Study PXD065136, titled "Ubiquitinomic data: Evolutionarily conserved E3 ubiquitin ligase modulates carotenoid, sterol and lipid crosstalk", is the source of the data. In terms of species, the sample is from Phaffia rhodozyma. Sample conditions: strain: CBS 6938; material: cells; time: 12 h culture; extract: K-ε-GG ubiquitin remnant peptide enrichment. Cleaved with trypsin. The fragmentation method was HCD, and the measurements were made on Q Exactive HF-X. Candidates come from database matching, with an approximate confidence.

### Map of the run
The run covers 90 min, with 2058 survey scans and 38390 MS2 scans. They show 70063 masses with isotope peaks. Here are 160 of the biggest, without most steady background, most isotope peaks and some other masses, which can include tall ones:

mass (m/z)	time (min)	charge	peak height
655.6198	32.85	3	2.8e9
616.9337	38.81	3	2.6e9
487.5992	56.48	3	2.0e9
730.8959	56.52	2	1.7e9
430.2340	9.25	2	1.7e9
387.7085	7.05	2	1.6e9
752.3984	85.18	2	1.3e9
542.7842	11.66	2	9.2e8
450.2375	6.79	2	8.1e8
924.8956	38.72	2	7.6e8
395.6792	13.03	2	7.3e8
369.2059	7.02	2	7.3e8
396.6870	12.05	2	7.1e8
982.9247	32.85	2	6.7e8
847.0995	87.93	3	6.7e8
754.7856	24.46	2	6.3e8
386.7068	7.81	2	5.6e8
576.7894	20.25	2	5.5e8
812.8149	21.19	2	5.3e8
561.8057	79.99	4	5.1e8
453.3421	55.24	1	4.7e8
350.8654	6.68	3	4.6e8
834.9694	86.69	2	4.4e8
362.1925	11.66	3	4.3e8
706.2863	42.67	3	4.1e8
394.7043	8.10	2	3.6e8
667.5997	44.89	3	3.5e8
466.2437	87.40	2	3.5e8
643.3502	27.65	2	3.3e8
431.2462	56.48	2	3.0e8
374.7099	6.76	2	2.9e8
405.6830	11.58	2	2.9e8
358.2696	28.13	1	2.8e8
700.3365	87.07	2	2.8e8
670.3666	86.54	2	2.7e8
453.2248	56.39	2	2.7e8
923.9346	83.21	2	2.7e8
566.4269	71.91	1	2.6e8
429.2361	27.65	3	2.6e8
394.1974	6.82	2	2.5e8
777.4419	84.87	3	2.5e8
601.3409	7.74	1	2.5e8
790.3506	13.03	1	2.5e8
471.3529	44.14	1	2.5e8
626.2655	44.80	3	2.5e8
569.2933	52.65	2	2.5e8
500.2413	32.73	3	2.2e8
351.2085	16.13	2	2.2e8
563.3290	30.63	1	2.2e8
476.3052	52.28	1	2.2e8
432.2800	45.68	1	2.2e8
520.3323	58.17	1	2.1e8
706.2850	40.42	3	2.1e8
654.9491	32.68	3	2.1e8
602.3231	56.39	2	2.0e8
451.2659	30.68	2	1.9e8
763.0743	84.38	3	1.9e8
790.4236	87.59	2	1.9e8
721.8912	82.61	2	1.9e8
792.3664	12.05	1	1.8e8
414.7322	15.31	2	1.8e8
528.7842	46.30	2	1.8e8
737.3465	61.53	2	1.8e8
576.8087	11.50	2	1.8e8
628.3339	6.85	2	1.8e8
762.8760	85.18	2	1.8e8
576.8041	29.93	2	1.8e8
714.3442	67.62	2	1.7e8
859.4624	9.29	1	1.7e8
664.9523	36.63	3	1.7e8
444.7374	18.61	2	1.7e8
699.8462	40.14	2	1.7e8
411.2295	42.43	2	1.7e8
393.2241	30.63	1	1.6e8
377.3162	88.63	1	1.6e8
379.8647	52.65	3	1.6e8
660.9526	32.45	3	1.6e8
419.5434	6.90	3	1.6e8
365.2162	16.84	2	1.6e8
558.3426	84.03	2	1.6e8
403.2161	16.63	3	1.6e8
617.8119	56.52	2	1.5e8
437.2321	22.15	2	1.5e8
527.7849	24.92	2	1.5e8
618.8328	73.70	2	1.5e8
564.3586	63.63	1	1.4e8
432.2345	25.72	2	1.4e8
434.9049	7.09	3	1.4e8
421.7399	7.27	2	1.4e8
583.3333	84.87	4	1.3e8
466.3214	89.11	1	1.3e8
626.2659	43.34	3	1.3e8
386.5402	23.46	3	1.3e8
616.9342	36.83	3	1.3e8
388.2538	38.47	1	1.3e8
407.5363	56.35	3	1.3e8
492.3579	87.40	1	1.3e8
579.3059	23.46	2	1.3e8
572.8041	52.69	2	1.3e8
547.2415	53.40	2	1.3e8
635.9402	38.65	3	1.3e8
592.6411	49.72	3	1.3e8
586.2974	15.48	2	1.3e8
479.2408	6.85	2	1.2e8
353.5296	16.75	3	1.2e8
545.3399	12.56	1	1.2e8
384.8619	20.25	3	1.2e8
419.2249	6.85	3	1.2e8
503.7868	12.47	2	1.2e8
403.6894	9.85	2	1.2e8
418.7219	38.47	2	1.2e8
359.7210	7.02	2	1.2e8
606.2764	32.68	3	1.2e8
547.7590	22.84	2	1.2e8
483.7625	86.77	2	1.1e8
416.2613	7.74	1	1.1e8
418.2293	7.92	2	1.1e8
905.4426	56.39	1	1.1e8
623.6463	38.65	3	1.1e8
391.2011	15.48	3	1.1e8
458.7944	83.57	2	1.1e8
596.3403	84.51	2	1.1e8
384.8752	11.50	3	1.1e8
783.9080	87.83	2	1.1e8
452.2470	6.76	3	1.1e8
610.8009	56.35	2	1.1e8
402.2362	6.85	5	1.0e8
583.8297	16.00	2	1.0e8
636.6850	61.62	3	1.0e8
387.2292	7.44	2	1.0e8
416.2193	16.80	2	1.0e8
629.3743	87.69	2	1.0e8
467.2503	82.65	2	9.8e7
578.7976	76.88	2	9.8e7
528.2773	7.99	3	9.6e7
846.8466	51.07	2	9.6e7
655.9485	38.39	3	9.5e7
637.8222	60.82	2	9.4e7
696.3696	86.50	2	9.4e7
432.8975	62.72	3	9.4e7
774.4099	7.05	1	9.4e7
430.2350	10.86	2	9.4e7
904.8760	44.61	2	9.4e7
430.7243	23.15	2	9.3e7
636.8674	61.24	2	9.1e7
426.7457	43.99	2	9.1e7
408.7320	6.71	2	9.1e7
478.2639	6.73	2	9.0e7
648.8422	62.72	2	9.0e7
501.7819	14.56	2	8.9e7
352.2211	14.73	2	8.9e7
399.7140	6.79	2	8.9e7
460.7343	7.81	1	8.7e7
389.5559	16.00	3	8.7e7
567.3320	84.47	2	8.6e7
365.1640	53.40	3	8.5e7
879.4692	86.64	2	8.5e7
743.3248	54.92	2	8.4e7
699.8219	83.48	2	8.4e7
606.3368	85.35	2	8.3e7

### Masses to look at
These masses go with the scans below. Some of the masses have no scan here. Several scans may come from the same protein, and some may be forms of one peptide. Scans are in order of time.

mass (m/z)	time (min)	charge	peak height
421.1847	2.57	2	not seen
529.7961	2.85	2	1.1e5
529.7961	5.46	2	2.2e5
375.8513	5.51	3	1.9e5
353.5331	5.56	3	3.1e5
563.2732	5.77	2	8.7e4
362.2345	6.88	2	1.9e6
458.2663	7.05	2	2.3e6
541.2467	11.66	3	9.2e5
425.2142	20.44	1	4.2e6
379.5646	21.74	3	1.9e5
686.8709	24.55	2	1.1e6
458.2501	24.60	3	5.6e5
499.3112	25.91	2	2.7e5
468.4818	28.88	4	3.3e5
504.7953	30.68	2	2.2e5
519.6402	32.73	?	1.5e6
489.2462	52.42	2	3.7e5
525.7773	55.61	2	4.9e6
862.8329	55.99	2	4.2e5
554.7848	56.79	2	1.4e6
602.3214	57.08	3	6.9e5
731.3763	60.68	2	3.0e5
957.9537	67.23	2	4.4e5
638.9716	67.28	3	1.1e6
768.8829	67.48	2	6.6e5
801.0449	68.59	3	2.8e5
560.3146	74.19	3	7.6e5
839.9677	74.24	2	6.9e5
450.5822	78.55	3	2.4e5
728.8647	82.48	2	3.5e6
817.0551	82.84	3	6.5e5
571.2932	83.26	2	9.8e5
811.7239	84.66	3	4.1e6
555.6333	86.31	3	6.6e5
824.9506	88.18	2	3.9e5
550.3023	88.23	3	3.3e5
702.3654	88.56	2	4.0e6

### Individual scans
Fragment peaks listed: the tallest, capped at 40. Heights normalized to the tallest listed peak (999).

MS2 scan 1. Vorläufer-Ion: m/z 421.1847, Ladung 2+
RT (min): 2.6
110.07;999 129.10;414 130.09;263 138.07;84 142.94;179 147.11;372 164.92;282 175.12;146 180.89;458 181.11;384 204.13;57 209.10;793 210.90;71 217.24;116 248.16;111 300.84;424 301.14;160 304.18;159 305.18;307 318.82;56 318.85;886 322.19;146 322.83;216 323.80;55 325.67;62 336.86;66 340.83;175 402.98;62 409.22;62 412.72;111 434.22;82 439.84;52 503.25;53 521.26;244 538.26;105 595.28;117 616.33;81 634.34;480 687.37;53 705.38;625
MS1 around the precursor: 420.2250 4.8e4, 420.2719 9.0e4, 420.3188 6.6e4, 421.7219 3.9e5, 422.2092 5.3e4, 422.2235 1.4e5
First choice: no peptide assigned
Part of the spectrum fits: HAISEGTK, 2+, precursor 421.72. Ions: 147.11: y1 | 209.10: b2 | 248.16: y2 | 305.18: y3 | 322.19: b3 | 409.22: b4 | 434.22: y4 | 521.26: y5 | 538.26: b5 | 595.28: b6 | 634.34: y6 | 705.38: y7

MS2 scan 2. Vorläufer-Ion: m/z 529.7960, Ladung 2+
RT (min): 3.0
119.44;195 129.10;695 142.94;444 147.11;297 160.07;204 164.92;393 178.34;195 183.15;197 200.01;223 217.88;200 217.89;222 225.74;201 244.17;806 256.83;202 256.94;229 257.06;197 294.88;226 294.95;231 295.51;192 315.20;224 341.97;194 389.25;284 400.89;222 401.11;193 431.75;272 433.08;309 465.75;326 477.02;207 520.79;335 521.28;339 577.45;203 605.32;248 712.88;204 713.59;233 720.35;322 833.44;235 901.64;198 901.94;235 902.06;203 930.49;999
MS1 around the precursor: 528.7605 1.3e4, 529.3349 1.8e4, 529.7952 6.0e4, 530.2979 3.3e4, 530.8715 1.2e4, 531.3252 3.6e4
First choice: KPLDSEK(gg)K (prob. 0.95)
Protein: Sterol 24-C-methyltransferase (A0A0F7SW91, Phaffia rhodozyma)
Fragment assignments: 129.10: y1-H2O | 147.11: y1 | 389.25: y2 | 465.75: y7++ | 520.79: precursor-H2O++ | 521.28: precursor-NH3++ | 605.32: y4 | 720.35: y5 | 833.44: y6 | 930.49: y7

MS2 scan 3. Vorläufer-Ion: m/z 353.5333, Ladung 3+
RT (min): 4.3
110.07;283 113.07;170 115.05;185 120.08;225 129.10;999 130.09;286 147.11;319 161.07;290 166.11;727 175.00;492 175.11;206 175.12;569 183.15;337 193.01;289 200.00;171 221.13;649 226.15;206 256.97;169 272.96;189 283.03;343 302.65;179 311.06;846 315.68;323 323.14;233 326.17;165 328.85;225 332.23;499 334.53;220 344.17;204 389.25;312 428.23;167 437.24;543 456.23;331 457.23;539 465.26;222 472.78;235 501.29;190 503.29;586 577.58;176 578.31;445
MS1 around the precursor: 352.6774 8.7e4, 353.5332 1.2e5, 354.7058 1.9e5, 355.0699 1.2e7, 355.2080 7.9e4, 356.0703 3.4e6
First choice: KPLDSEK(gg)K (prob. 0.90)
Protein: Sterol 24-C-methyltransferase (A0A0F7SW91, Phaffia rhodozyma)
Fragment assignments: 129.10: y1-H2O | 130.09: y1-NH3 | 147.11: y1 | 226.15: b2 | 389.25: y2 | 437.24: b4-NH3 | 457.23: y7-NH3++

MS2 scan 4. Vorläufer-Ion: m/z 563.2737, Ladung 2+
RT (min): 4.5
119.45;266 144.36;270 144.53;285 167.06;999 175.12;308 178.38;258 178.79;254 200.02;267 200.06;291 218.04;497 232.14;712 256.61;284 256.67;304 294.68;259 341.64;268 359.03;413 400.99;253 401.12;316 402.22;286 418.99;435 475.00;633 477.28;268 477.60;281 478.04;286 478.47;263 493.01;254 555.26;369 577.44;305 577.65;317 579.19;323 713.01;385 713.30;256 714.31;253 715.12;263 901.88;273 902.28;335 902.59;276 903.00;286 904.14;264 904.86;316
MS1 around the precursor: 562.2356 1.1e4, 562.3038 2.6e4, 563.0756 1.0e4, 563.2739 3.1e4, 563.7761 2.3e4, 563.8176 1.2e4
First choice: DNVK(gg)HADGR (prob. 0.90)
Protein: Sterol 24-C-methyltransferase (A0A0F7SW91, Phaffia rhodozyma)
Fragment assignments: 175.12: y1 | 232.14: y2 | 555.26: y5

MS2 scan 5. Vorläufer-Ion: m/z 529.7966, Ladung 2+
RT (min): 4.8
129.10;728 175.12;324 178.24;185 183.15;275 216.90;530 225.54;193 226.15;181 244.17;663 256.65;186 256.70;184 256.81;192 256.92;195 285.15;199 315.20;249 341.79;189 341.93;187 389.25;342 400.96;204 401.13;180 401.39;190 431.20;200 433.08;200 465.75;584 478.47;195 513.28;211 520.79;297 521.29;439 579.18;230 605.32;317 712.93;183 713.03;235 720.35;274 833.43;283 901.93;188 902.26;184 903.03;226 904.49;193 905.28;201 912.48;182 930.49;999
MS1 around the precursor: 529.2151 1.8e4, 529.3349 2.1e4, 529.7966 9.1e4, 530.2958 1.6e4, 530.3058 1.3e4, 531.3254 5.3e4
The same precursor as scan 2, but 2 min later. Recurring here: scan 2's y2, y4, y5, y6, y7 and y7++.
First choice: KPLDSEK(gg)K (prob. 0.75); or KPLDSEKK(gg) (prob. 0.25)
The fragments leave the site open.
Protein: Sterol 24-C-methyltransferase (A0A0F7SW91, Phaffia rhodozyma)
Fragment assignments under the best match: 129.10: y1-H2O | 226.15: b2 | 389.25: y2 | 465.75: y7++ | 520.79: precursor-H2O++ | 521.29: precursor-NH3++ | 605.32: y4 | 720.35: y5 | 833.43: y6 | 912.48: b7 | 930.49: y7

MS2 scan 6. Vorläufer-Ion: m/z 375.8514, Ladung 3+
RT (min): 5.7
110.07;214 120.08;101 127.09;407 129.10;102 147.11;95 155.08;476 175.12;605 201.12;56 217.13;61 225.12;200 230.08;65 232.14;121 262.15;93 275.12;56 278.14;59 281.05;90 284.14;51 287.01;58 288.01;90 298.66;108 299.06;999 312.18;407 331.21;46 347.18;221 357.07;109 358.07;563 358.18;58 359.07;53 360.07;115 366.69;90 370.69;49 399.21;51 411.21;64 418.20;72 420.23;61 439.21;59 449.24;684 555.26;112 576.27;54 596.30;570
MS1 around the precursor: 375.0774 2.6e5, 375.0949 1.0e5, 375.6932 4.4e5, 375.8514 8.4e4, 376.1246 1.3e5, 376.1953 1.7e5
The same neutral mass as scan 4, in a different charge state. Shared peaks include scan 4's y1, y2 and y5.
First choice: DNVK(gg)HADGR (prob. 0.99)
Protein: Sterol 24-C-methyltransferase (A0A0F7SW91, Phaffia rhodozyma)
Fragment assignments: 110.07: immonium H | 175.12: y1 | 230.08: b2 | 232.14: y2 | 278.14: y5++ | 399.21: y6++ | 418.20: y4 | 555.26: y5

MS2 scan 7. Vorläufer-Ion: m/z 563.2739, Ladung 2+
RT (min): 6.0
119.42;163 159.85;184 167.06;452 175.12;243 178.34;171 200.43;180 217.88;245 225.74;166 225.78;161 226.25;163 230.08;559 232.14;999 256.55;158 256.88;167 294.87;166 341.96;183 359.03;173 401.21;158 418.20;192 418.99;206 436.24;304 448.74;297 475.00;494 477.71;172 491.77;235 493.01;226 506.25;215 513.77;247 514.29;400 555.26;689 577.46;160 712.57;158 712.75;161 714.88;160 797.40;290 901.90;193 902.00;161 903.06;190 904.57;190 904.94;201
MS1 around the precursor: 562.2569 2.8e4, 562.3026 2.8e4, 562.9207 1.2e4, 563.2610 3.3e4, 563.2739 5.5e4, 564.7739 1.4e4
Same precursor as scan 4. Shared peaks include that scan's y1, y2 and y5.
First choice: DNVK(gg)HADGR (prob. 0.99)
Protein: Sterol 24-C-methyltransferase (A0A0F7SW91, Phaffia rhodozyma)
Fragment assignments: 175.12: y1 | 230.08: b2 | 232.14: y2 | 418.20: y4 | 448.74: y7++ | 555.26: y5 | 797.40: y6

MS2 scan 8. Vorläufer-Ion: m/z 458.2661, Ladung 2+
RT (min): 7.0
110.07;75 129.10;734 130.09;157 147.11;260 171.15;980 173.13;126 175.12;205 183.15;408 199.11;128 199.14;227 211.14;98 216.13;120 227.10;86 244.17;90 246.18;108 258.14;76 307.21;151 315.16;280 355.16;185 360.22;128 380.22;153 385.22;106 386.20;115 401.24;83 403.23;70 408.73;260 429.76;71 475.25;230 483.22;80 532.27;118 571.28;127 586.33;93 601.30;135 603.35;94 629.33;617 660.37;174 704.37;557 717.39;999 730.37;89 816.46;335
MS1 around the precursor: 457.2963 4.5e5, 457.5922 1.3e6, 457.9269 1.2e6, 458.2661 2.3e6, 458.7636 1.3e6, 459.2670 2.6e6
First choice: VVK(gg)DNVK (prob. 0.99)
Protein: Sterol 24-C-methyltransferase (A0A0F7SW91, Phaffia rhodozyma)
Fragment assignments: 129.10: y1-H2O | 130.09: y1-NH3 | 147.11: y1 | 171.15: a2 | 199.14: b2 | 246.18: y2 | 360.22: y3 | 408.73: y6++ | 475.25: y4 | 571.28: int VK(gg)DN | 717.39: y5 | 816.46: y6
Probably co-isolated: SKKPTVTPEQQK, 3+, precursor 457.59. Ions: 216.13: b2 | 403.23: y3 | 532.27: y4 | 629.33: y5 | 730.37: y6

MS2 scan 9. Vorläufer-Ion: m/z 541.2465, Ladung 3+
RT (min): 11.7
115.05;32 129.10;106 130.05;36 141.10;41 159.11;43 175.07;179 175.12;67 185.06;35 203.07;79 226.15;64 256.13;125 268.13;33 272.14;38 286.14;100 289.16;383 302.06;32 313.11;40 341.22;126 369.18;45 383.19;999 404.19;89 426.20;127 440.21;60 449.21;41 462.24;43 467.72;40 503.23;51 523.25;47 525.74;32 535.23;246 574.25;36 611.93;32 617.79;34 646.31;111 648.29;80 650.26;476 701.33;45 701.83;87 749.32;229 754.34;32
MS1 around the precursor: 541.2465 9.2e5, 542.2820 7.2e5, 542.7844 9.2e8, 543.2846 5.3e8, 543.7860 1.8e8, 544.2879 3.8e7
First choice: DSQKDGK(gg)VDMDNR (prob. 0.75); or DSQK(gg)DGKVDMDNR (prob. 0.25)
The fragments leave the site open.
Protein: Sterol 24-C-methyltransferase (A0A0F7SW91, Phaffia rhodozyma)
Fragment assignments under the best match: 175.07: a2 | 175.12: y1 | 185.06: b2-H2O | 203.07: b2 | 272.14: y2-NH3 | 289.16: y2 | 313.11: b3-H2O | 404.19: y3 | 535.23: y4 | 574.25: b5 | 646.31: y10++ | 650.26: y5 | 701.33: y11-H2O++ | 701.83: y11-NH3++ | 749.32: y6

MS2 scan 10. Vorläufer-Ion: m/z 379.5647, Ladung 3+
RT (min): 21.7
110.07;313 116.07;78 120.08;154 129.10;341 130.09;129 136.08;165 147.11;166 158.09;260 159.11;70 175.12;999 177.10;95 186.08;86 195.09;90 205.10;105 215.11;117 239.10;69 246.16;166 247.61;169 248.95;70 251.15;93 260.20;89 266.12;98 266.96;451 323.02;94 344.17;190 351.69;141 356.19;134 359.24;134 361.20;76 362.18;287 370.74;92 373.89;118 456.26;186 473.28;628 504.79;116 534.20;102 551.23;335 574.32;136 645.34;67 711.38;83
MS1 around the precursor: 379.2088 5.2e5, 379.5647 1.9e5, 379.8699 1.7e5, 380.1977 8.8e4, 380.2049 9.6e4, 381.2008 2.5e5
First choice: KLALHGQELK (prob. 0.99)
Protein: Rna-binding protein nrd1 (A0A0F7SMR7, Phaffia rhodozyma)
Fragment assignments: 110.07: immonium H | 129.10: y1-H2O | 130.09: y1-NH3 | 147.11: y1 | 260.20: y2 | 356.19: y6++ | 373.89: precursor-NH3+++ | 504.79: y9++ | 574.32: y5 | 711.38: y6

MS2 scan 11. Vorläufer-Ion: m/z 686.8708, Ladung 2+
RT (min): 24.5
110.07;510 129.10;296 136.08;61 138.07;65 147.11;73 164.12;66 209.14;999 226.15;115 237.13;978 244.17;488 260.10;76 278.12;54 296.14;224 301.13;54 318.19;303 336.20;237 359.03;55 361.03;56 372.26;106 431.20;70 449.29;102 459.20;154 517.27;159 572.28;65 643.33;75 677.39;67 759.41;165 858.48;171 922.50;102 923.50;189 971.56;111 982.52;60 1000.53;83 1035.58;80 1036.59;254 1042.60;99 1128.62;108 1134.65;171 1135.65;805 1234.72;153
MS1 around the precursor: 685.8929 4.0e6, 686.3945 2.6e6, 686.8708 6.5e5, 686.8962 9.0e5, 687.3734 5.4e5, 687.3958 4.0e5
First choice: MAGAALVK(gg)GGQQK (prob. 0.90)
Protein: Sterol 24-C-methyltransferase (A0A0F7SW91, Phaffia rhodozyma)
Fragment assignments: 129.10: y1-H2O | 147.11: y1 | 260.10: b3 | 517.27: y5 | 759.41: y6 | 858.48: y7 | 971.56: y8 | 1042.60: y9
Probably co-isolated: HVVLGTQTYKPK, 2+, precursor 685.89. Ions: 237.13: b2 | 244.17: y2 | 336.20: b3 | 372.26: y3 | 449.29: b4 | 922.50: y8 | 1035.58: y9 | 1134.65: y10

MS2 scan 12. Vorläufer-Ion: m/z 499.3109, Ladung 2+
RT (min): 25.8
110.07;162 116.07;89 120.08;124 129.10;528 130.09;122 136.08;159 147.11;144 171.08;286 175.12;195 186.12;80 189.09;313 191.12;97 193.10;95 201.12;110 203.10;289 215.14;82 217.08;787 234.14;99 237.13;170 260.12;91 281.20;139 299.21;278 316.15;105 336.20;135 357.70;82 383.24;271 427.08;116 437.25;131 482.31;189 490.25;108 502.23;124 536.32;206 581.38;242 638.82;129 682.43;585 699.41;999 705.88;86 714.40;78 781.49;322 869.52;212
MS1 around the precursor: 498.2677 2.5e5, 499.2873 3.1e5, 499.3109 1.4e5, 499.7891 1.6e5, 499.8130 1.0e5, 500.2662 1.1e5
First choice: KGIPVTVQR (prob. 0.98)
Protein: Carbon-nitrogen hydrolase (A0A0F7SW05, Phaffia rhodozyma)
Fragment assignments: 175.12: y1 | 186.12: b2 | 281.20: b3-H2O | 299.21: b3 | 699.41: y6 | 869.52: y8
Probably co-isolated: TDVTVVHVK, 2+, precursor 499.29. Ions: 147.11: y1 | 217.08: b2 | 316.15: b3 | 383.24: y3 | 482.31: y4 | 581.38: y5 | 682.43: y6 | 781.49: y7

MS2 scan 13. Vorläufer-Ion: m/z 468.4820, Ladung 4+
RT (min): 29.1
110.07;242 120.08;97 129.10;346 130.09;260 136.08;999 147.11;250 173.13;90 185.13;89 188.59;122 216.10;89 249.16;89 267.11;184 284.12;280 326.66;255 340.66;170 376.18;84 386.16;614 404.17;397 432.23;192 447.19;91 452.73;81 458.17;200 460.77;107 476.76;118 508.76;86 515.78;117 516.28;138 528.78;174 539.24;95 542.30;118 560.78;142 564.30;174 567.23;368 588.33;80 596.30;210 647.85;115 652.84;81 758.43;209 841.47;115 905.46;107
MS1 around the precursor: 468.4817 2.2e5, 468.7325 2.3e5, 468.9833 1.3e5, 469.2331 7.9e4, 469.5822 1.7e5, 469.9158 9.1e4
First choice: HEHYLASQM(ox)GLRPGMK (prob. 0.99)
Protein: Sterol 24-C-methyltransferase (A0A0F7SW91, Phaffia rhodozyma)
Fragment assignments: 110.07: immonium H | 129.10: y1-H2O | 130.09: y1-NH3 | 136.08: immonium Y | 147.11: y1 | 185.13: int LA | 216.10: int SQ | 267.11: b2 | 284.12: b4++ | 340.66: b5++ | 376.18: b6++ | 386.16: b3-H2O | 404.17: b3 | 432.23: y4 | 508.76: y9-NH3++ | 528.78: y10-CH4SO++ | 539.24: a4 | 560.78: y10++ | 564.30: y11-CH4SO++ | 567.23: b4 | 588.33: y5 | 596.30: y11++ | 652.84: y12++ | 758.43: y7 | 841.47: y8-CH4SO | 905.46: y8

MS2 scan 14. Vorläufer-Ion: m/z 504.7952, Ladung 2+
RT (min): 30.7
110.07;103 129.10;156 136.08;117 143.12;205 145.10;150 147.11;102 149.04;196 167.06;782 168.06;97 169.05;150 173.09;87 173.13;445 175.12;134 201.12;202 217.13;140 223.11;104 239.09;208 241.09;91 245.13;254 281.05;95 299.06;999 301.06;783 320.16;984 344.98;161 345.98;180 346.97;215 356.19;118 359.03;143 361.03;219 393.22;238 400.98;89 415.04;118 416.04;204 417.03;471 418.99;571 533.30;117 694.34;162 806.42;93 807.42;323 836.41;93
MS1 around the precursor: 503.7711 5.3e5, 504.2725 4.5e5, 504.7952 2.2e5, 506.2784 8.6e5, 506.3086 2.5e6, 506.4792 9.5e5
First choice: LALHGQELK (prob. 0.90)
Protein: Rna-binding protein nrd1 (A0A0F7SMR7, Phaffia rhodozyma)
Fragment assignments: 110.07: immonium H | 129.10: y1-H2O | 147.11: y1 | 356.19: y6++ | 807.42: y7-NH3

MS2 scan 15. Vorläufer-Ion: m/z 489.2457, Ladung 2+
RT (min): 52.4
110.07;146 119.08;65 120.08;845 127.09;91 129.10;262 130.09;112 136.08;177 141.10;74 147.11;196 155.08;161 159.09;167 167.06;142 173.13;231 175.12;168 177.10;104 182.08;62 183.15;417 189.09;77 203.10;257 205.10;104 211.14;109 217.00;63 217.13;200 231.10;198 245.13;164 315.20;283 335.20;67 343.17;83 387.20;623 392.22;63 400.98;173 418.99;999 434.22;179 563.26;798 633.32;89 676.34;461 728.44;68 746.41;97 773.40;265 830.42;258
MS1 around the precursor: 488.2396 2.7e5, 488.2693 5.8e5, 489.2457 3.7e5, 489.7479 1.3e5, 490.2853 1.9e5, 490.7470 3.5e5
First choice: FGPIEC(cam)VR (prob. 0.95)
Protein: Rna-binding protein nrd1 (A0A0F7SMR7, Phaffia rhodozyma)
Fragment assignments: 120.08: immonium F | 127.09: int GP-CO | 155.08: int GP | 175.12: y1 | 177.10: a2 | 183.15: int PI-CO | 205.10: b2 | 211.14: int PI | 387.20: y6++ | 434.22: y3 | 563.26: y4 | 676.34: y5 | 773.40: y6 | 830.42: y7

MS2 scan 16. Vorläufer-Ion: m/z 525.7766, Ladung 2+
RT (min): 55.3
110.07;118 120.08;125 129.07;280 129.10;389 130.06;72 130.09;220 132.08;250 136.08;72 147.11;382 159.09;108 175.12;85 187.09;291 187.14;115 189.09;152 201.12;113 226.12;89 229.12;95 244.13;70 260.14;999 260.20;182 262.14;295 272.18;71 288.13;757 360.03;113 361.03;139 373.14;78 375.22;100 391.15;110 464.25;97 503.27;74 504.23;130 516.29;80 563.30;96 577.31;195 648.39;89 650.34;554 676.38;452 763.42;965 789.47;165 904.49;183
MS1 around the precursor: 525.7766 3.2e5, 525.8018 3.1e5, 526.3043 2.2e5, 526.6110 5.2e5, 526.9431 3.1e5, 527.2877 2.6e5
First choice: TWISSSEIK (prob. 0.99)
Protein: General negative regulator of transcription subunit (A0A0F7SXK6, Phaffia rhodozyma)
Fragment assignments: 129.10: y1-H2O | 130.09: y1-NH3 | 147.11: y1 | 159.09: immonium W | 201.12: int IS | 260.14: a2 | 260.20: y2 | 288.13: b2 | 391.15: int SSSE | 563.30: y5 | 650.34: y6 | 763.42: y7

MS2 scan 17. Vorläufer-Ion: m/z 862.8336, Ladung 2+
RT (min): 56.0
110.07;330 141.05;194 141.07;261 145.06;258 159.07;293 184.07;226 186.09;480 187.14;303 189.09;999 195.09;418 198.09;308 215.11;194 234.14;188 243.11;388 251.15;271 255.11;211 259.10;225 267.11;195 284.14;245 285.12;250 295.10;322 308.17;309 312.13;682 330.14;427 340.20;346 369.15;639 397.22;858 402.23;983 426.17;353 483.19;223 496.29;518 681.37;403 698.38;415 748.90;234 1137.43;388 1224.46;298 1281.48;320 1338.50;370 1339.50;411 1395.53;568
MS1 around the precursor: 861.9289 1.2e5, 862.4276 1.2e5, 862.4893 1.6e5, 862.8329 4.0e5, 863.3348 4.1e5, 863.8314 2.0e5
First choice: unknown

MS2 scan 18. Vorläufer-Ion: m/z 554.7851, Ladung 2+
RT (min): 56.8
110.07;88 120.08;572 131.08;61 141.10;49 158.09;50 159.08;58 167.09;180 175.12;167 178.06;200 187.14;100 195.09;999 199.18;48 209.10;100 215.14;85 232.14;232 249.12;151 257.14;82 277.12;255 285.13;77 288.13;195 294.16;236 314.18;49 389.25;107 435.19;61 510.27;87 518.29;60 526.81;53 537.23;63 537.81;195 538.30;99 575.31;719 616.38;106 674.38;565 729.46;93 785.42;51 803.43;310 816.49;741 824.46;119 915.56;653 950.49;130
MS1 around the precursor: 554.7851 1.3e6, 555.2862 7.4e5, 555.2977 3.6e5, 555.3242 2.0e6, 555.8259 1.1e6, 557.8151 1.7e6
First choice: GTFEVGETLR (prob. 0.99)
Protein: Sterol 24-C-methyltransferase (A0A0F7SW91, Phaffia rhodozyma)
Fragment assignments: 120.08: immonium F | 131.08: a2 | 158.09: y1-NH3 | 159.08: b2 | 175.12: y1 | 288.13: b3-H2O | 389.25: y3 | 435.19: b4 | 518.29: y4 | 575.31: y5 | 674.38: y6 | 785.42: y7-H2O | 803.43: y7 | 950.49: y8
Probably co-isolated: GHVSLNLTLR, 2+, precursor 555.32. Ions: 195.09: b2 | 294.16: b3 | 616.38: y5 | 729.46: y6 | 816.49: y7 | 915.56: y8

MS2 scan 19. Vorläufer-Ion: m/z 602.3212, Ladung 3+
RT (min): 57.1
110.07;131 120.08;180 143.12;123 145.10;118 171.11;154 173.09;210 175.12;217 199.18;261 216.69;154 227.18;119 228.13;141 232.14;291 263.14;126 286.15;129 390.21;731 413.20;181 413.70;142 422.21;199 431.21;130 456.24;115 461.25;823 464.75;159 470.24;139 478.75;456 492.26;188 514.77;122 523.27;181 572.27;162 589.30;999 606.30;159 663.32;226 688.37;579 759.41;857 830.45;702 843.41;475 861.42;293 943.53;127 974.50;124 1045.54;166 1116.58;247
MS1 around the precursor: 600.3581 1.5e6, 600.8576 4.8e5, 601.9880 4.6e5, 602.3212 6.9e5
First choice: HSGPLNGPTLAAVQAGASR isolated at M+1 (prob. 0.99)
Protein: Rna-binding protein nrd1 (A0A0F7SMR7, Phaffia rhodozyma)
Fragment assignments: 110.07: immonium H | 143.12: int AV-CO | 171.11: int AV | 175.12: y1 | 228.13: int LN | 286.15: y6-H2O++ | 390.21: y4 | 422.21: b9-H2O++ | 431.21: b9++ | 461.25: y5 | 478.75: b10-H2O++ | 492.26: b5 | 514.77: b11-NH3++ | 523.27: b11++ | 572.27: y6-NH3 | 589.30: y6 | 606.30: b6 | 663.32: b7 | 688.37: y7 | 759.41: y8 | 830.45: y9 | 843.41: b9-H2O | 861.42: b9 | 943.53: y10 | 974.50: b10 | 1045.54: b11 | 1116.58: b12

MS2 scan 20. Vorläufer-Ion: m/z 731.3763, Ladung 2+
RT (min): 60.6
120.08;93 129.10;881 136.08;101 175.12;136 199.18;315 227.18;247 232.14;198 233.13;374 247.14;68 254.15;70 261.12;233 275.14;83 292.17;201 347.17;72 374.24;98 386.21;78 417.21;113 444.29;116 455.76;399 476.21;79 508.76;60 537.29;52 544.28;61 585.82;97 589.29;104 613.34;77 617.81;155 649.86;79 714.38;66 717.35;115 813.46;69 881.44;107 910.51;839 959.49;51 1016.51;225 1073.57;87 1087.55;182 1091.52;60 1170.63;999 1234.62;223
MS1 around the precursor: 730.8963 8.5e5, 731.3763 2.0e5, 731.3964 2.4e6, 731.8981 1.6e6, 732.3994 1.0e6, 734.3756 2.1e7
First choice: ITGVNNNDFQIAR (prob. 0.60)
Protein: Sterol 24-C-methyltransferase (A0A0F7SW91, Phaffia rhodozyma), if the peptide is right
Fragment assignments: 120.08: immonium F | 175.12: y1 | 254.15: b3-H2O | 959.49: y8-H2O | 1091.52: y9
Probably co-isolated: YKPYPSINLPNR, 2+, precursor 731.40. Ions: 292.17: b2 | 386.21: y3 | 613.34: y5 | 813.46: y7 | 910.51: y8 | 1073.57: y9 | 1170.63: y10

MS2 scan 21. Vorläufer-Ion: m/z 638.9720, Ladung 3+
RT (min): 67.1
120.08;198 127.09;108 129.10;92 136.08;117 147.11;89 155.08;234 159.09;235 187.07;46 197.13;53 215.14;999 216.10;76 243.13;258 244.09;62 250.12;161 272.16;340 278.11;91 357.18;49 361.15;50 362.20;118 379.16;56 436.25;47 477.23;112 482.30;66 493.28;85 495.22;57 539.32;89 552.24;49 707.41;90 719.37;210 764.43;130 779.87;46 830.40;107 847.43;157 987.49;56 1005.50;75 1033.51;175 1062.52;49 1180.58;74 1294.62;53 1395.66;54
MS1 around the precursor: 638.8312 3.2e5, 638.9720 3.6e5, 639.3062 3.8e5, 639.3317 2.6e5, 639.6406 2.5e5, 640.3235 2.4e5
First choice: LENYTNFWQK(gg)DSQK (prob. 0.99)
Protein: Sterol 24-C-methyltransferase (A0A0F7SW91, Phaffia rhodozyma)
Fragment assignments: 120.08: immonium F | 129.10: y1-H2O | 136.08: immonium Y | 147.11: y1 | 159.09: immonium W | 215.14: a2 | 216.10: int TN | 243.13: b2 | 244.09: int EN | 250.12: int NY-CO | 278.11: int NY | 357.18: b3 | 361.15: int NYT-H2O | 362.20: y3 | 379.16: int NYT | 477.23: y4 | 719.37: y5 | 779.87: y11++ | 830.40: y6-NH3 | 847.43: y6 | 1033.51: y7 | 1180.58: y8 | 1294.62: y9 | 1395.66: y10

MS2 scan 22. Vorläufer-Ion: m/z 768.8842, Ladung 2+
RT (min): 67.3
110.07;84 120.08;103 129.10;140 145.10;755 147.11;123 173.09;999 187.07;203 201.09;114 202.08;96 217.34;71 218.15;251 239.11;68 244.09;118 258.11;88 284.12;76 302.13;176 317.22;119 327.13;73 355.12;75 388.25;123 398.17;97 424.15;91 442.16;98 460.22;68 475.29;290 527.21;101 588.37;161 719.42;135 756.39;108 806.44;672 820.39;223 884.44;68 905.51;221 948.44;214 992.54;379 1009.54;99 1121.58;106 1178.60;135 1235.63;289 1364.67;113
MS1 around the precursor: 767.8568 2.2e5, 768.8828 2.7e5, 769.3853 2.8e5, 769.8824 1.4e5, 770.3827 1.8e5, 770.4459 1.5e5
First choice: TAEGGESVSMLSAVAK (prob. 0.99)
Protein: Carbon-nitrogen hydrolase (A0A0F7SW05, Phaffia rhodozyma)
Fragment assignments: 129.10: y1-H2O | 145.10: a2 | 147.11: y1 | 173.09: b2 | 187.07: int EG | 201.09: int AE | 218.15: y2 | 244.09: int EGG | 258.11: int AEG | 284.12: b3-H2O | 302.13: b3 | 317.22: y3 | 388.25: y4 | 398.17: b5-H2O | 475.29: y5 | 527.21: b6-H2O | 588.37: y6 | 719.42: y7 | 806.44: y8 | 905.51: y9 | 992.54: y10 | 1121.58: y11 | 1178.60: y12 | 1235.63: y13 | 1364.67: y14

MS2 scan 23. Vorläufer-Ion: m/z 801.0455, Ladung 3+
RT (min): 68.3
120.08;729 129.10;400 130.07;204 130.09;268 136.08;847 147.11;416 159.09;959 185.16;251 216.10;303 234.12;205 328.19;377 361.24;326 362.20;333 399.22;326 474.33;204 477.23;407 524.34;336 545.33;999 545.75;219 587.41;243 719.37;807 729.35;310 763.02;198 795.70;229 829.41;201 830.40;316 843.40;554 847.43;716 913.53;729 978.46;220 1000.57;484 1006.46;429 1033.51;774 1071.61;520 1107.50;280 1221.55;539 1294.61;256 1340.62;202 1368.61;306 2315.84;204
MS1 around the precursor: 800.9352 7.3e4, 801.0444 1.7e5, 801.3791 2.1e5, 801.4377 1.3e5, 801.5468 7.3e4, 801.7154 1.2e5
Relative to scan 21, the neutral mass is about 486.22 Da heavier. Shared peaks include scan 21's y1, y3, y4, y5, y6, y7 and y9. Moved by the same mass: scan 21's b2 to 729.35 (b6 here), b3 to 843.40 (b7 here).
First choice: ESNRLENYTNFWQK(gg)DSQK (prob. 0.99)
Protein: Sterol 24-C-methyltransferase (A0A0F7SW91, Phaffia rhodozyma)
Fragment assignments: 120.08: immonium F | 129.10: y1-H2O | 130.09: y1-NH3 | 136.08: immonium Y | 147.11: y1 | 159.09: immonium W | 216.10: int TN | 362.20: y3 | 477.23: y4 | 545.75: b9-NH3++ | 719.37: y5 | 729.35: b6 | 829.41: y6-H2O | 830.40: y6-NH3 | 843.40: b7 | 847.43: y6 | 978.46: a8 | 1006.46: b8 | 1033.51: y7 | 1107.50: b9 | 1221.55: b10 | 1294.61: y9 | 1340.62: a11 | 1368.61: b11

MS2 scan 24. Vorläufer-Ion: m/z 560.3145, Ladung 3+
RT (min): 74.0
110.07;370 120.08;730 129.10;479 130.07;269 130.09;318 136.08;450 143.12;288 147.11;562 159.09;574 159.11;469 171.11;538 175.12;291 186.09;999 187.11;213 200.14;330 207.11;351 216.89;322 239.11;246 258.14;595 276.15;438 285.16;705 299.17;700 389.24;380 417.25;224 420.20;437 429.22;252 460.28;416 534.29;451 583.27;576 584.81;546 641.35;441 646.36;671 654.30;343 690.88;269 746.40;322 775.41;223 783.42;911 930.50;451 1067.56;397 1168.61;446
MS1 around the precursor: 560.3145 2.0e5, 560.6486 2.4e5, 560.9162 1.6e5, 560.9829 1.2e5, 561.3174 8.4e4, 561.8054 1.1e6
First choice: IGQVITHNAVWALEK (prob. 0.99)
Protein: Sterol 24-C-methyltransferase (A0A0F7SW91, Phaffia rhodozyma)
Fragment assignments: 110.07: immonium H | 129.10: y1-H2O | 130.09: y1-NH3 | 143.12: a2 | 147.11: y1 | 159.09: immonium W | 171.11: b2 | 186.09: int GQ | 239.11: int TH | 258.14: y2-H2O | 276.15: y2 | 285.16: int GQV | 299.17: b3 | 389.24: y3 | 460.28: y4 | 534.29: y9++ | 584.81: y10++ | 641.35: y11++ | 646.36: y5 | 690.88: y12++ | 746.40: y13-NH3++ | 783.42: y14++ | 930.50: y8 | 1067.56: y9 | 1168.61: y10

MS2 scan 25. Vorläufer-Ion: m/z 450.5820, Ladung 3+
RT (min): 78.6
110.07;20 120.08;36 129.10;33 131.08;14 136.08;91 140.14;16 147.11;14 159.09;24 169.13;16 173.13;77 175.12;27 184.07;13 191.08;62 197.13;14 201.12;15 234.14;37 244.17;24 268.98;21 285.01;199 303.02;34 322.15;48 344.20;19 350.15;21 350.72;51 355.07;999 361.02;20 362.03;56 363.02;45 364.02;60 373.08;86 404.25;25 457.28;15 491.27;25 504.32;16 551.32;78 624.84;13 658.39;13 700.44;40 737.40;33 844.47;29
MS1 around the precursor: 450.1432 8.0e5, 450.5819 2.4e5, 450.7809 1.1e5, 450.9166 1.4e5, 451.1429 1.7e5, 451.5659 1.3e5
First choice: TGPLHWELLQR (prob. 0.80)
Protein: Carbon-nitrogen hydrolase (A0A0F7SW05, Phaffia rhodozyma), if the peptide is right
Fragment assignments: 110.07: immonium H | 131.08: a2 | 159.09: immonium W | 175.12: y1 | 491.27: y7++ | 624.84: y10++ | 658.39: y5 | 844.47: y6

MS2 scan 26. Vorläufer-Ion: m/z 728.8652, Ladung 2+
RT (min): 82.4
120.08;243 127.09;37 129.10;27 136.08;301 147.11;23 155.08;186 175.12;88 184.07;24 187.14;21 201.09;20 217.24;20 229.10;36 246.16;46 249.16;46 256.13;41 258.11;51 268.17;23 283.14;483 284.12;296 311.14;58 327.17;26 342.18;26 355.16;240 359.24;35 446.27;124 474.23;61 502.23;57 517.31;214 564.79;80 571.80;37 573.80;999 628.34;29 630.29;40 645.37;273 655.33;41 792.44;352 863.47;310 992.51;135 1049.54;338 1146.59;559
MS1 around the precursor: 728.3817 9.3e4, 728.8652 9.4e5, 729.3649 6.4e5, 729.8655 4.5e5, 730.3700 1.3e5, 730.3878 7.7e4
First choice: FYPGEAFQASLAR (prob. 0.99)
Protein: Sterol 24-C-methyltransferase (A0A0F7SW91, Phaffia rhodozyma)
Fragment assignments: 120.08: immonium F | 127.09: int PG-CO | 136.08: immonium Y | 155.08: int PG | 175.12: y1 | 201.09: int EA | 246.16: y2 | 258.11: int GEA | 283.14: a2 | 284.12: int PGE | 311.14: b2 | 355.16: int PGEA | 359.24: y3 | 446.27: y4 | 502.23: int PGEAF | 517.31: y5 | 564.79: y11-H2O++ | 573.80: y11++ | 628.34: y6-NH3 | 630.29: int PGEAFQ | 645.37: y6 | 655.33: y12++ | 792.44: y7 | 863.47: y8 | 992.51: y9 | 1049.54: y10 | 1146.59: y11

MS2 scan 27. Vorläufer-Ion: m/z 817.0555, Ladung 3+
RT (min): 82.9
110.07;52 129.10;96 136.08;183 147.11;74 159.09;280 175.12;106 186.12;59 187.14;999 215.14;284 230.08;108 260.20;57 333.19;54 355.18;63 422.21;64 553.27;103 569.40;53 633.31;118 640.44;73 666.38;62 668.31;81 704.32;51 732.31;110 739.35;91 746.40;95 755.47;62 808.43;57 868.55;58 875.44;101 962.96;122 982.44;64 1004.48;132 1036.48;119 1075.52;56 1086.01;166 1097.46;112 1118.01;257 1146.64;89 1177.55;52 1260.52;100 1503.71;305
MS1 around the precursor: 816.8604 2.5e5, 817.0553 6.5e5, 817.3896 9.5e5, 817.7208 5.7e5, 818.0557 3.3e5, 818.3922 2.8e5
First choice: TIYM(ox)GNLHPETTAEELC(cam)NAIR (prob. 0.99)
Protein: Rna-binding protein nrd1 (A0A0F7SMR7, Phaffia rhodozyma)
Fragment assignments: 110.07: immonium H | 136.08: immonium Y | 175.12: y1 | 187.14: a2 | 215.14: b2 | 422.21: int GNLH | 633.31: y5 | 746.40: y6 | 875.44: y7 | 962.96: y17++ | 1004.48: y8 | 1036.48: y18++ | 1075.52: y9 | 1086.01: y19-CH4SO++ | 1118.01: y19++ | 1503.71: y13

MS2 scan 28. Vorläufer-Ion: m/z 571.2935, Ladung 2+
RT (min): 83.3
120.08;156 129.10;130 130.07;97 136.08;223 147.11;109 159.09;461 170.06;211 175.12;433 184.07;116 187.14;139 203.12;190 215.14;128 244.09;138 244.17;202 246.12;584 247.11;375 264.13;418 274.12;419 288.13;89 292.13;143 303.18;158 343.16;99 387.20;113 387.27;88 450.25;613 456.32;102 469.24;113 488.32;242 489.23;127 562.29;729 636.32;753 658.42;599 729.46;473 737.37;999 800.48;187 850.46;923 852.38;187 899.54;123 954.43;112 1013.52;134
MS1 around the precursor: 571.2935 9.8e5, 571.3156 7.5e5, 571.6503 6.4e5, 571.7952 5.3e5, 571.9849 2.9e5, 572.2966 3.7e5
First choice: QYLTWFQR (prob. 0.99)
Protein: General negative regulator of transcription subunit (A0A0F7SXK6, Phaffia rhodozyma)
Fragment assignments: 120.08: immonium F | 136.08: immonium Y | 159.09: immonium W | 175.12: y1 | 187.14: int LT-CO | 215.14: int LT | 264.13: a2 | 274.12: b2-H2O | 288.13: int TW | 292.13: b2 | 303.18: y2 | 387.20: b3-H2O | 450.25: y3 | 489.23: b4-NH3 | 562.29: precursor-H2O++ | 636.32: y4 | 737.37: y5 | 850.46: y6 | 1013.52: y7

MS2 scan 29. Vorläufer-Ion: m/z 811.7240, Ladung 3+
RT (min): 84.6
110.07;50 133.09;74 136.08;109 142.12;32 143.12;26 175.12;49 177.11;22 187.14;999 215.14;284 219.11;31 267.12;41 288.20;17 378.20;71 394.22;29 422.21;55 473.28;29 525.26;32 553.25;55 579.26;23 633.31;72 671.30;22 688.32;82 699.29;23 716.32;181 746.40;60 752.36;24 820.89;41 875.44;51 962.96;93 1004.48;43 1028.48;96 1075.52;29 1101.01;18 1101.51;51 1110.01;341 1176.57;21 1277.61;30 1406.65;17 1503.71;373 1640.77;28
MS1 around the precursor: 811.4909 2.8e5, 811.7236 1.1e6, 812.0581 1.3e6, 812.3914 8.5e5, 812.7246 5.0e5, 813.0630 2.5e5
Compared with scan 27, the neutral mass is about 15.99 Da lighter. Recurring here: scan 27's y1, y5, y6, y7, y8, y9, y13 and y17++. Moved by the same mass, divided by the ion's charge: scan 27's y18++ to 1028.48, y19++ to 1110.01.
First choice: TIYMGNLHPETTAEELC(cam)NAIR (prob. 0.99)
Protein: Rna-binding protein nrd1 (A0A0F7SMR7, Phaffia rhodozyma)
Fragment assignments: 110.07: immonium H | 136.08: immonium Y | 175.12: y1 | 187.14: a2 | 215.14: b2 | 288.20: y2 | 378.20: b3 | 422.21: int GNLH | 473.28: y4 | 633.31: y5 | 746.40: y6 | 752.36: y13++ | 820.89: y14++ | 875.44: y7 | 962.96: y17++ | 1004.48: y8 | 1028.48: y18++ | 1075.52: y9 | 1101.01: y19-H2O++ | 1101.51: y19-NH3++ | 1110.01: y19++ | 1176.57: y10 | 1277.61: y11 | 1406.65: y12 | 1503.71: y13 | 1640.77: y14

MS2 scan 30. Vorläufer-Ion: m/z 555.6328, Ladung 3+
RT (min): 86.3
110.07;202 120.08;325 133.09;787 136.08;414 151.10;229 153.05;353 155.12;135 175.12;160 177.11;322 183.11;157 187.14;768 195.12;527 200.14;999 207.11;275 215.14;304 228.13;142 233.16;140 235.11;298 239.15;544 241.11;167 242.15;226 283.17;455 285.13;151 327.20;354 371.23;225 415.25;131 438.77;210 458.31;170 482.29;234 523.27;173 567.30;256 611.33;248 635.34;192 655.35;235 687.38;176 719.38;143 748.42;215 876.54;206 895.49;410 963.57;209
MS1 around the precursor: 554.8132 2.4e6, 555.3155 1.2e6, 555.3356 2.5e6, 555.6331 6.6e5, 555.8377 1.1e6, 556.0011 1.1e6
First choice: NIGFVHFLSIATAM(ox)K (prob. 0.60)
Protein: Rna-binding protein nrd1 (A0A0F7SMR7, Phaffia rhodozyma), if the peptide is right
Fragment assignments: 110.07: immonium H | 120.08: immonium F | 200.14: a2 | 228.13: b2 | 687.38: y13-CH4SO++ | 719.38: y13++

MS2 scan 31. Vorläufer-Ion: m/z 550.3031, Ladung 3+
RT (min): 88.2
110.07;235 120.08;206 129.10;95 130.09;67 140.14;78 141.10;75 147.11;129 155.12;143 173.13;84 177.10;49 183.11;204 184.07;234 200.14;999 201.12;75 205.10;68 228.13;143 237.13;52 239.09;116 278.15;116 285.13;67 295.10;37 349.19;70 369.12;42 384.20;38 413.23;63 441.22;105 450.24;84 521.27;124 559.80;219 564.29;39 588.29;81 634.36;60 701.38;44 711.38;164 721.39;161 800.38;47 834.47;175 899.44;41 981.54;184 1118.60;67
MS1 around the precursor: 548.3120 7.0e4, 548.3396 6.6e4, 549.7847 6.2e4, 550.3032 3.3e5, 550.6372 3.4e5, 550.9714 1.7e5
First choice: NIGFVHFLSIATAMK (prob. 0.99)
Protein: Rna-binding protein nrd1 (A0A0F7SMR7, Phaffia rhodozyma)
Fragment assignments: 110.07: immonium H | 120.08: immonium F | 129.10: y1-H2O | 130.09: y1-NH3 | 147.11: y1 | 173.13: int LS-CO | 177.10: int GF-CO | 183.11: int LS-H2O | 200.14: a2 | 201.12: int LS | 205.10: int GF | 228.13: b2 | 237.13: int VH | 278.15: y2 | 285.13: int HF | 349.19: y3 | 384.20: int FVH | 441.22: int GFVH | 450.24: y4 | 521.27: y5 | 559.80: y10++ | 634.36: y6 | 711.38: y13++ | 721.39: y7 | 834.47: y8 | 981.54: y9 | 1118.60: y10

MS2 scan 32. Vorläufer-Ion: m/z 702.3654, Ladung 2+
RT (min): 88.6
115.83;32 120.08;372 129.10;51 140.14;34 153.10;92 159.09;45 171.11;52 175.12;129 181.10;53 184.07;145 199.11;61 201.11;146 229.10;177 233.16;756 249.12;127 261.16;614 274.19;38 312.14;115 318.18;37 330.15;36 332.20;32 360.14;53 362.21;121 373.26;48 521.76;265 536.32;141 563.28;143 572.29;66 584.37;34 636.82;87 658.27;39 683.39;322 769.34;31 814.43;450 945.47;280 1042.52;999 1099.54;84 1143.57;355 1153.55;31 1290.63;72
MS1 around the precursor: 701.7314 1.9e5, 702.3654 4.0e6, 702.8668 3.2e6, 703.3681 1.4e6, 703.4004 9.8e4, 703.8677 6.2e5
First choice: IFTPMMFYVVR (prob. 0.99)
Protein: Sterol 24-C-methyltransferase (A0A0F7SW91, Phaffia rhodozyma)
Fragment assignments: 120.08: immonium F | 171.11: int TP-CO | 175.12: y1 | 181.10: int TP-H2O | 199.11: int TP | 201.11: int PM-CO | 229.10: int PM | 233.16: a2 | 249.12: int FT | 261.16: b2 | 274.19: y2 | 312.14: int TPM-H2O | 330.15: int TPM | 360.14: int PMM | 362.21: b3 | 373.26: y3 | 521.76: y8++ | 536.32: y4 | 563.28: y9-H2O++ | 572.29: y9++ | 636.82: y10-H2O++ | 683.39: y5 | 769.34: int PMMFYV | 814.43: y6 | 945.47: y7 | 1042.52: y8 | 1143.57: y9 | 1290.63: y10

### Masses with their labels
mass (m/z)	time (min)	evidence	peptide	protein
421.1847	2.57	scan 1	unknown	-
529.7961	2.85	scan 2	KPLDSEK(gg)K	Sterol 24-C-methyltransferase (A0A0F7SW91)
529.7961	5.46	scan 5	KPLDSEK(gg)K (site uncertain)	Sterol 24-C-methyltransferase (A0A0F7SW91)
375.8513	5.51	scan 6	DNVK(gg)HADGR	Sterol 24-C-methyltransferase (A0A0F7SW91)
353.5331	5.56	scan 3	KPLDSEK(gg)K	Sterol 24-C-methyltransferase (A0A0F7SW91)
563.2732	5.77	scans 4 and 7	DNVK(gg)HADGR	Sterol 24-C-methyltransferase (A0A0F7SW91)
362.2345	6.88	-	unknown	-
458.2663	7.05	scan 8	VVK(gg)DNVK	Sterol 24-C-methyltransferase (A0A0F7SW91)
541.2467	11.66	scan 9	DSQKDGK(gg)VDMDNR (site uncertain)	Sterol 24-C-methyltransferase (A0A0F7SW91)
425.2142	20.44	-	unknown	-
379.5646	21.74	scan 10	KLALHGQELK	Rna-binding protein nrd1 (A0A0F7SMR7)
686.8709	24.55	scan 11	MAGAALVK(gg)GGQQK	Sterol 24-C-methyltransferase (A0A0F7SW91)
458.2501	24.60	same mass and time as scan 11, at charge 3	MAGAALVK(gg)GGQQK	Sterol 24-C-methyltransferase (A0A0F7SW91)
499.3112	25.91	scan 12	KGIPVTVQR	Carbon-nitrogen hydrolase (A0A0F7SW05)
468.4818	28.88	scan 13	HEHYLASQM(ox)GLRPGMK	Sterol 24-C-methyltransferase (A0A0F7SW91)
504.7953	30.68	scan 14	LALHGQELK	Rna-binding protein nrd1 (A0A0F7SMR7)
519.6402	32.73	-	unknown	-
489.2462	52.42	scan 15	FGPIEC(cam)VR	Rna-binding protein nrd1 (A0A0F7SMR7)
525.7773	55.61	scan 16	TWISSSEIK	General negative regulator of transcription subunit (A0A0F7SXK6)
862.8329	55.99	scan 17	unknown	-
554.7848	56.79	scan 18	GTFEVGETLR	Sterol 24-C-methyltransferase (A0A0F7SW91)
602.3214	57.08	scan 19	HSGPLNGPTLAAVQAGASR isolated at M+1	Rna-binding protein nrd1 (A0A0F7SMR7)
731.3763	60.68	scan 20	ITGVNNNDFQIAR (uncertain)	Sterol 24-C-methyltransferase (A0A0F7SW91), if the peptide is right
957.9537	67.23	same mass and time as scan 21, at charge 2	LENYTNFWQK(gg)DSQK	Sterol 24-C-methyltransferase (A0A0F7SW91)
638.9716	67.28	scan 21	LENYTNFWQK(gg)DSQK	Sterol 24-C-methyltransferase (A0A0F7SW91)
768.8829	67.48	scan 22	TAEGGESVSMLSAVAK	Carbon-nitrogen hydrolase (A0A0F7SW05)
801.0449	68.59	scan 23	ESNRLENYTNFWQK(gg)DSQK	Sterol 24-C-methyltransferase (A0A0F7SW91)
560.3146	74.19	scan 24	IGQVITHNAVWALEK	Sterol 24-C-methyltransferase (A0A0F7SW91)
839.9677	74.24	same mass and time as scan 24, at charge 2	IGQVITHNAVWALEK	Sterol 24-C-methyltransferase (A0A0F7SW91)
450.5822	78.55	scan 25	TGPLHWELLQR (uncertain)	Carbon-nitrogen hydrolase (A0A0F7SW05), if the peptide is right
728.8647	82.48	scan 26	FYPGEAFQASLAR	Sterol 24-C-methyltransferase (A0A0F7SW91)
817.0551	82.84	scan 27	TIYM(ox)GNLHPETTAEELC(cam)NAIR	Rna-binding protein nrd1 (A0A0F7SMR7)
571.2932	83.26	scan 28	QYLTWFQR	General negative regulator of transcription subunit (A0A0F7SXK6)
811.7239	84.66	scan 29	TIYMGNLHPETTAEELC(cam)NAIR	Rna-binding protein nrd1 (A0A0F7SMR7)
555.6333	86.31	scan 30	NIGFVHFLSIATAM(ox)K (uncertain)	Rna-binding protein nrd1 (A0A0F7SMR7), if the peptide is right
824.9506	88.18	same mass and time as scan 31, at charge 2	NIGFVHFLSIATAMK	Rna-binding protein nrd1 (A0A0F7SMR7)
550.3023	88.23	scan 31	NIGFVHFLSIATAMK	Rna-binding protein nrd1 (A0A0F7SMR7)
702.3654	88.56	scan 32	IFTPMMFYVVR	Sterol 24-C-methyltransferase (A0A0F7SW91)

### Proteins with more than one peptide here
- Scans 2, 3, 4, 5, 6, 7, 8, 9, 11, 13, 18, 21, 23, 24, 26 and 32: 12 peptides of Sterol 24-C-methyltransferase (A0A0F7SW91, Phaffia rhodozyma). These scans cover residues 2-40, 69-97, 289-303 and 310-351 of its 351 residues. Scan 20 may belong here too.
- Scans 10, 14, 15, 19, 27, 29 and 31: 6 peptides of Rna-binding protein nrd1 (A0A0F7SMR7, Phaffia rhodozyma). These scans cover residues 93-100, 129-138, 198-212, 308-328 and 380-398 of its 538 residues. Scan 30 may belong here too.
- Scans 12 and 22: 2 peptides of Carbon-nitrogen hydrolase (A0A0F7SW05, Phaffia rhodozyma). These scans cover residues 86-101 and 286-294 of its 304 residues. Scan 25 may belong here too.
- Scans 16 and 28: 2 peptides of General negative regulator of transcription subunit (A0A0F7SXK6, Phaffia rhodozyma). These scans cover residues 63-71 and 726-733 of its 776 residues.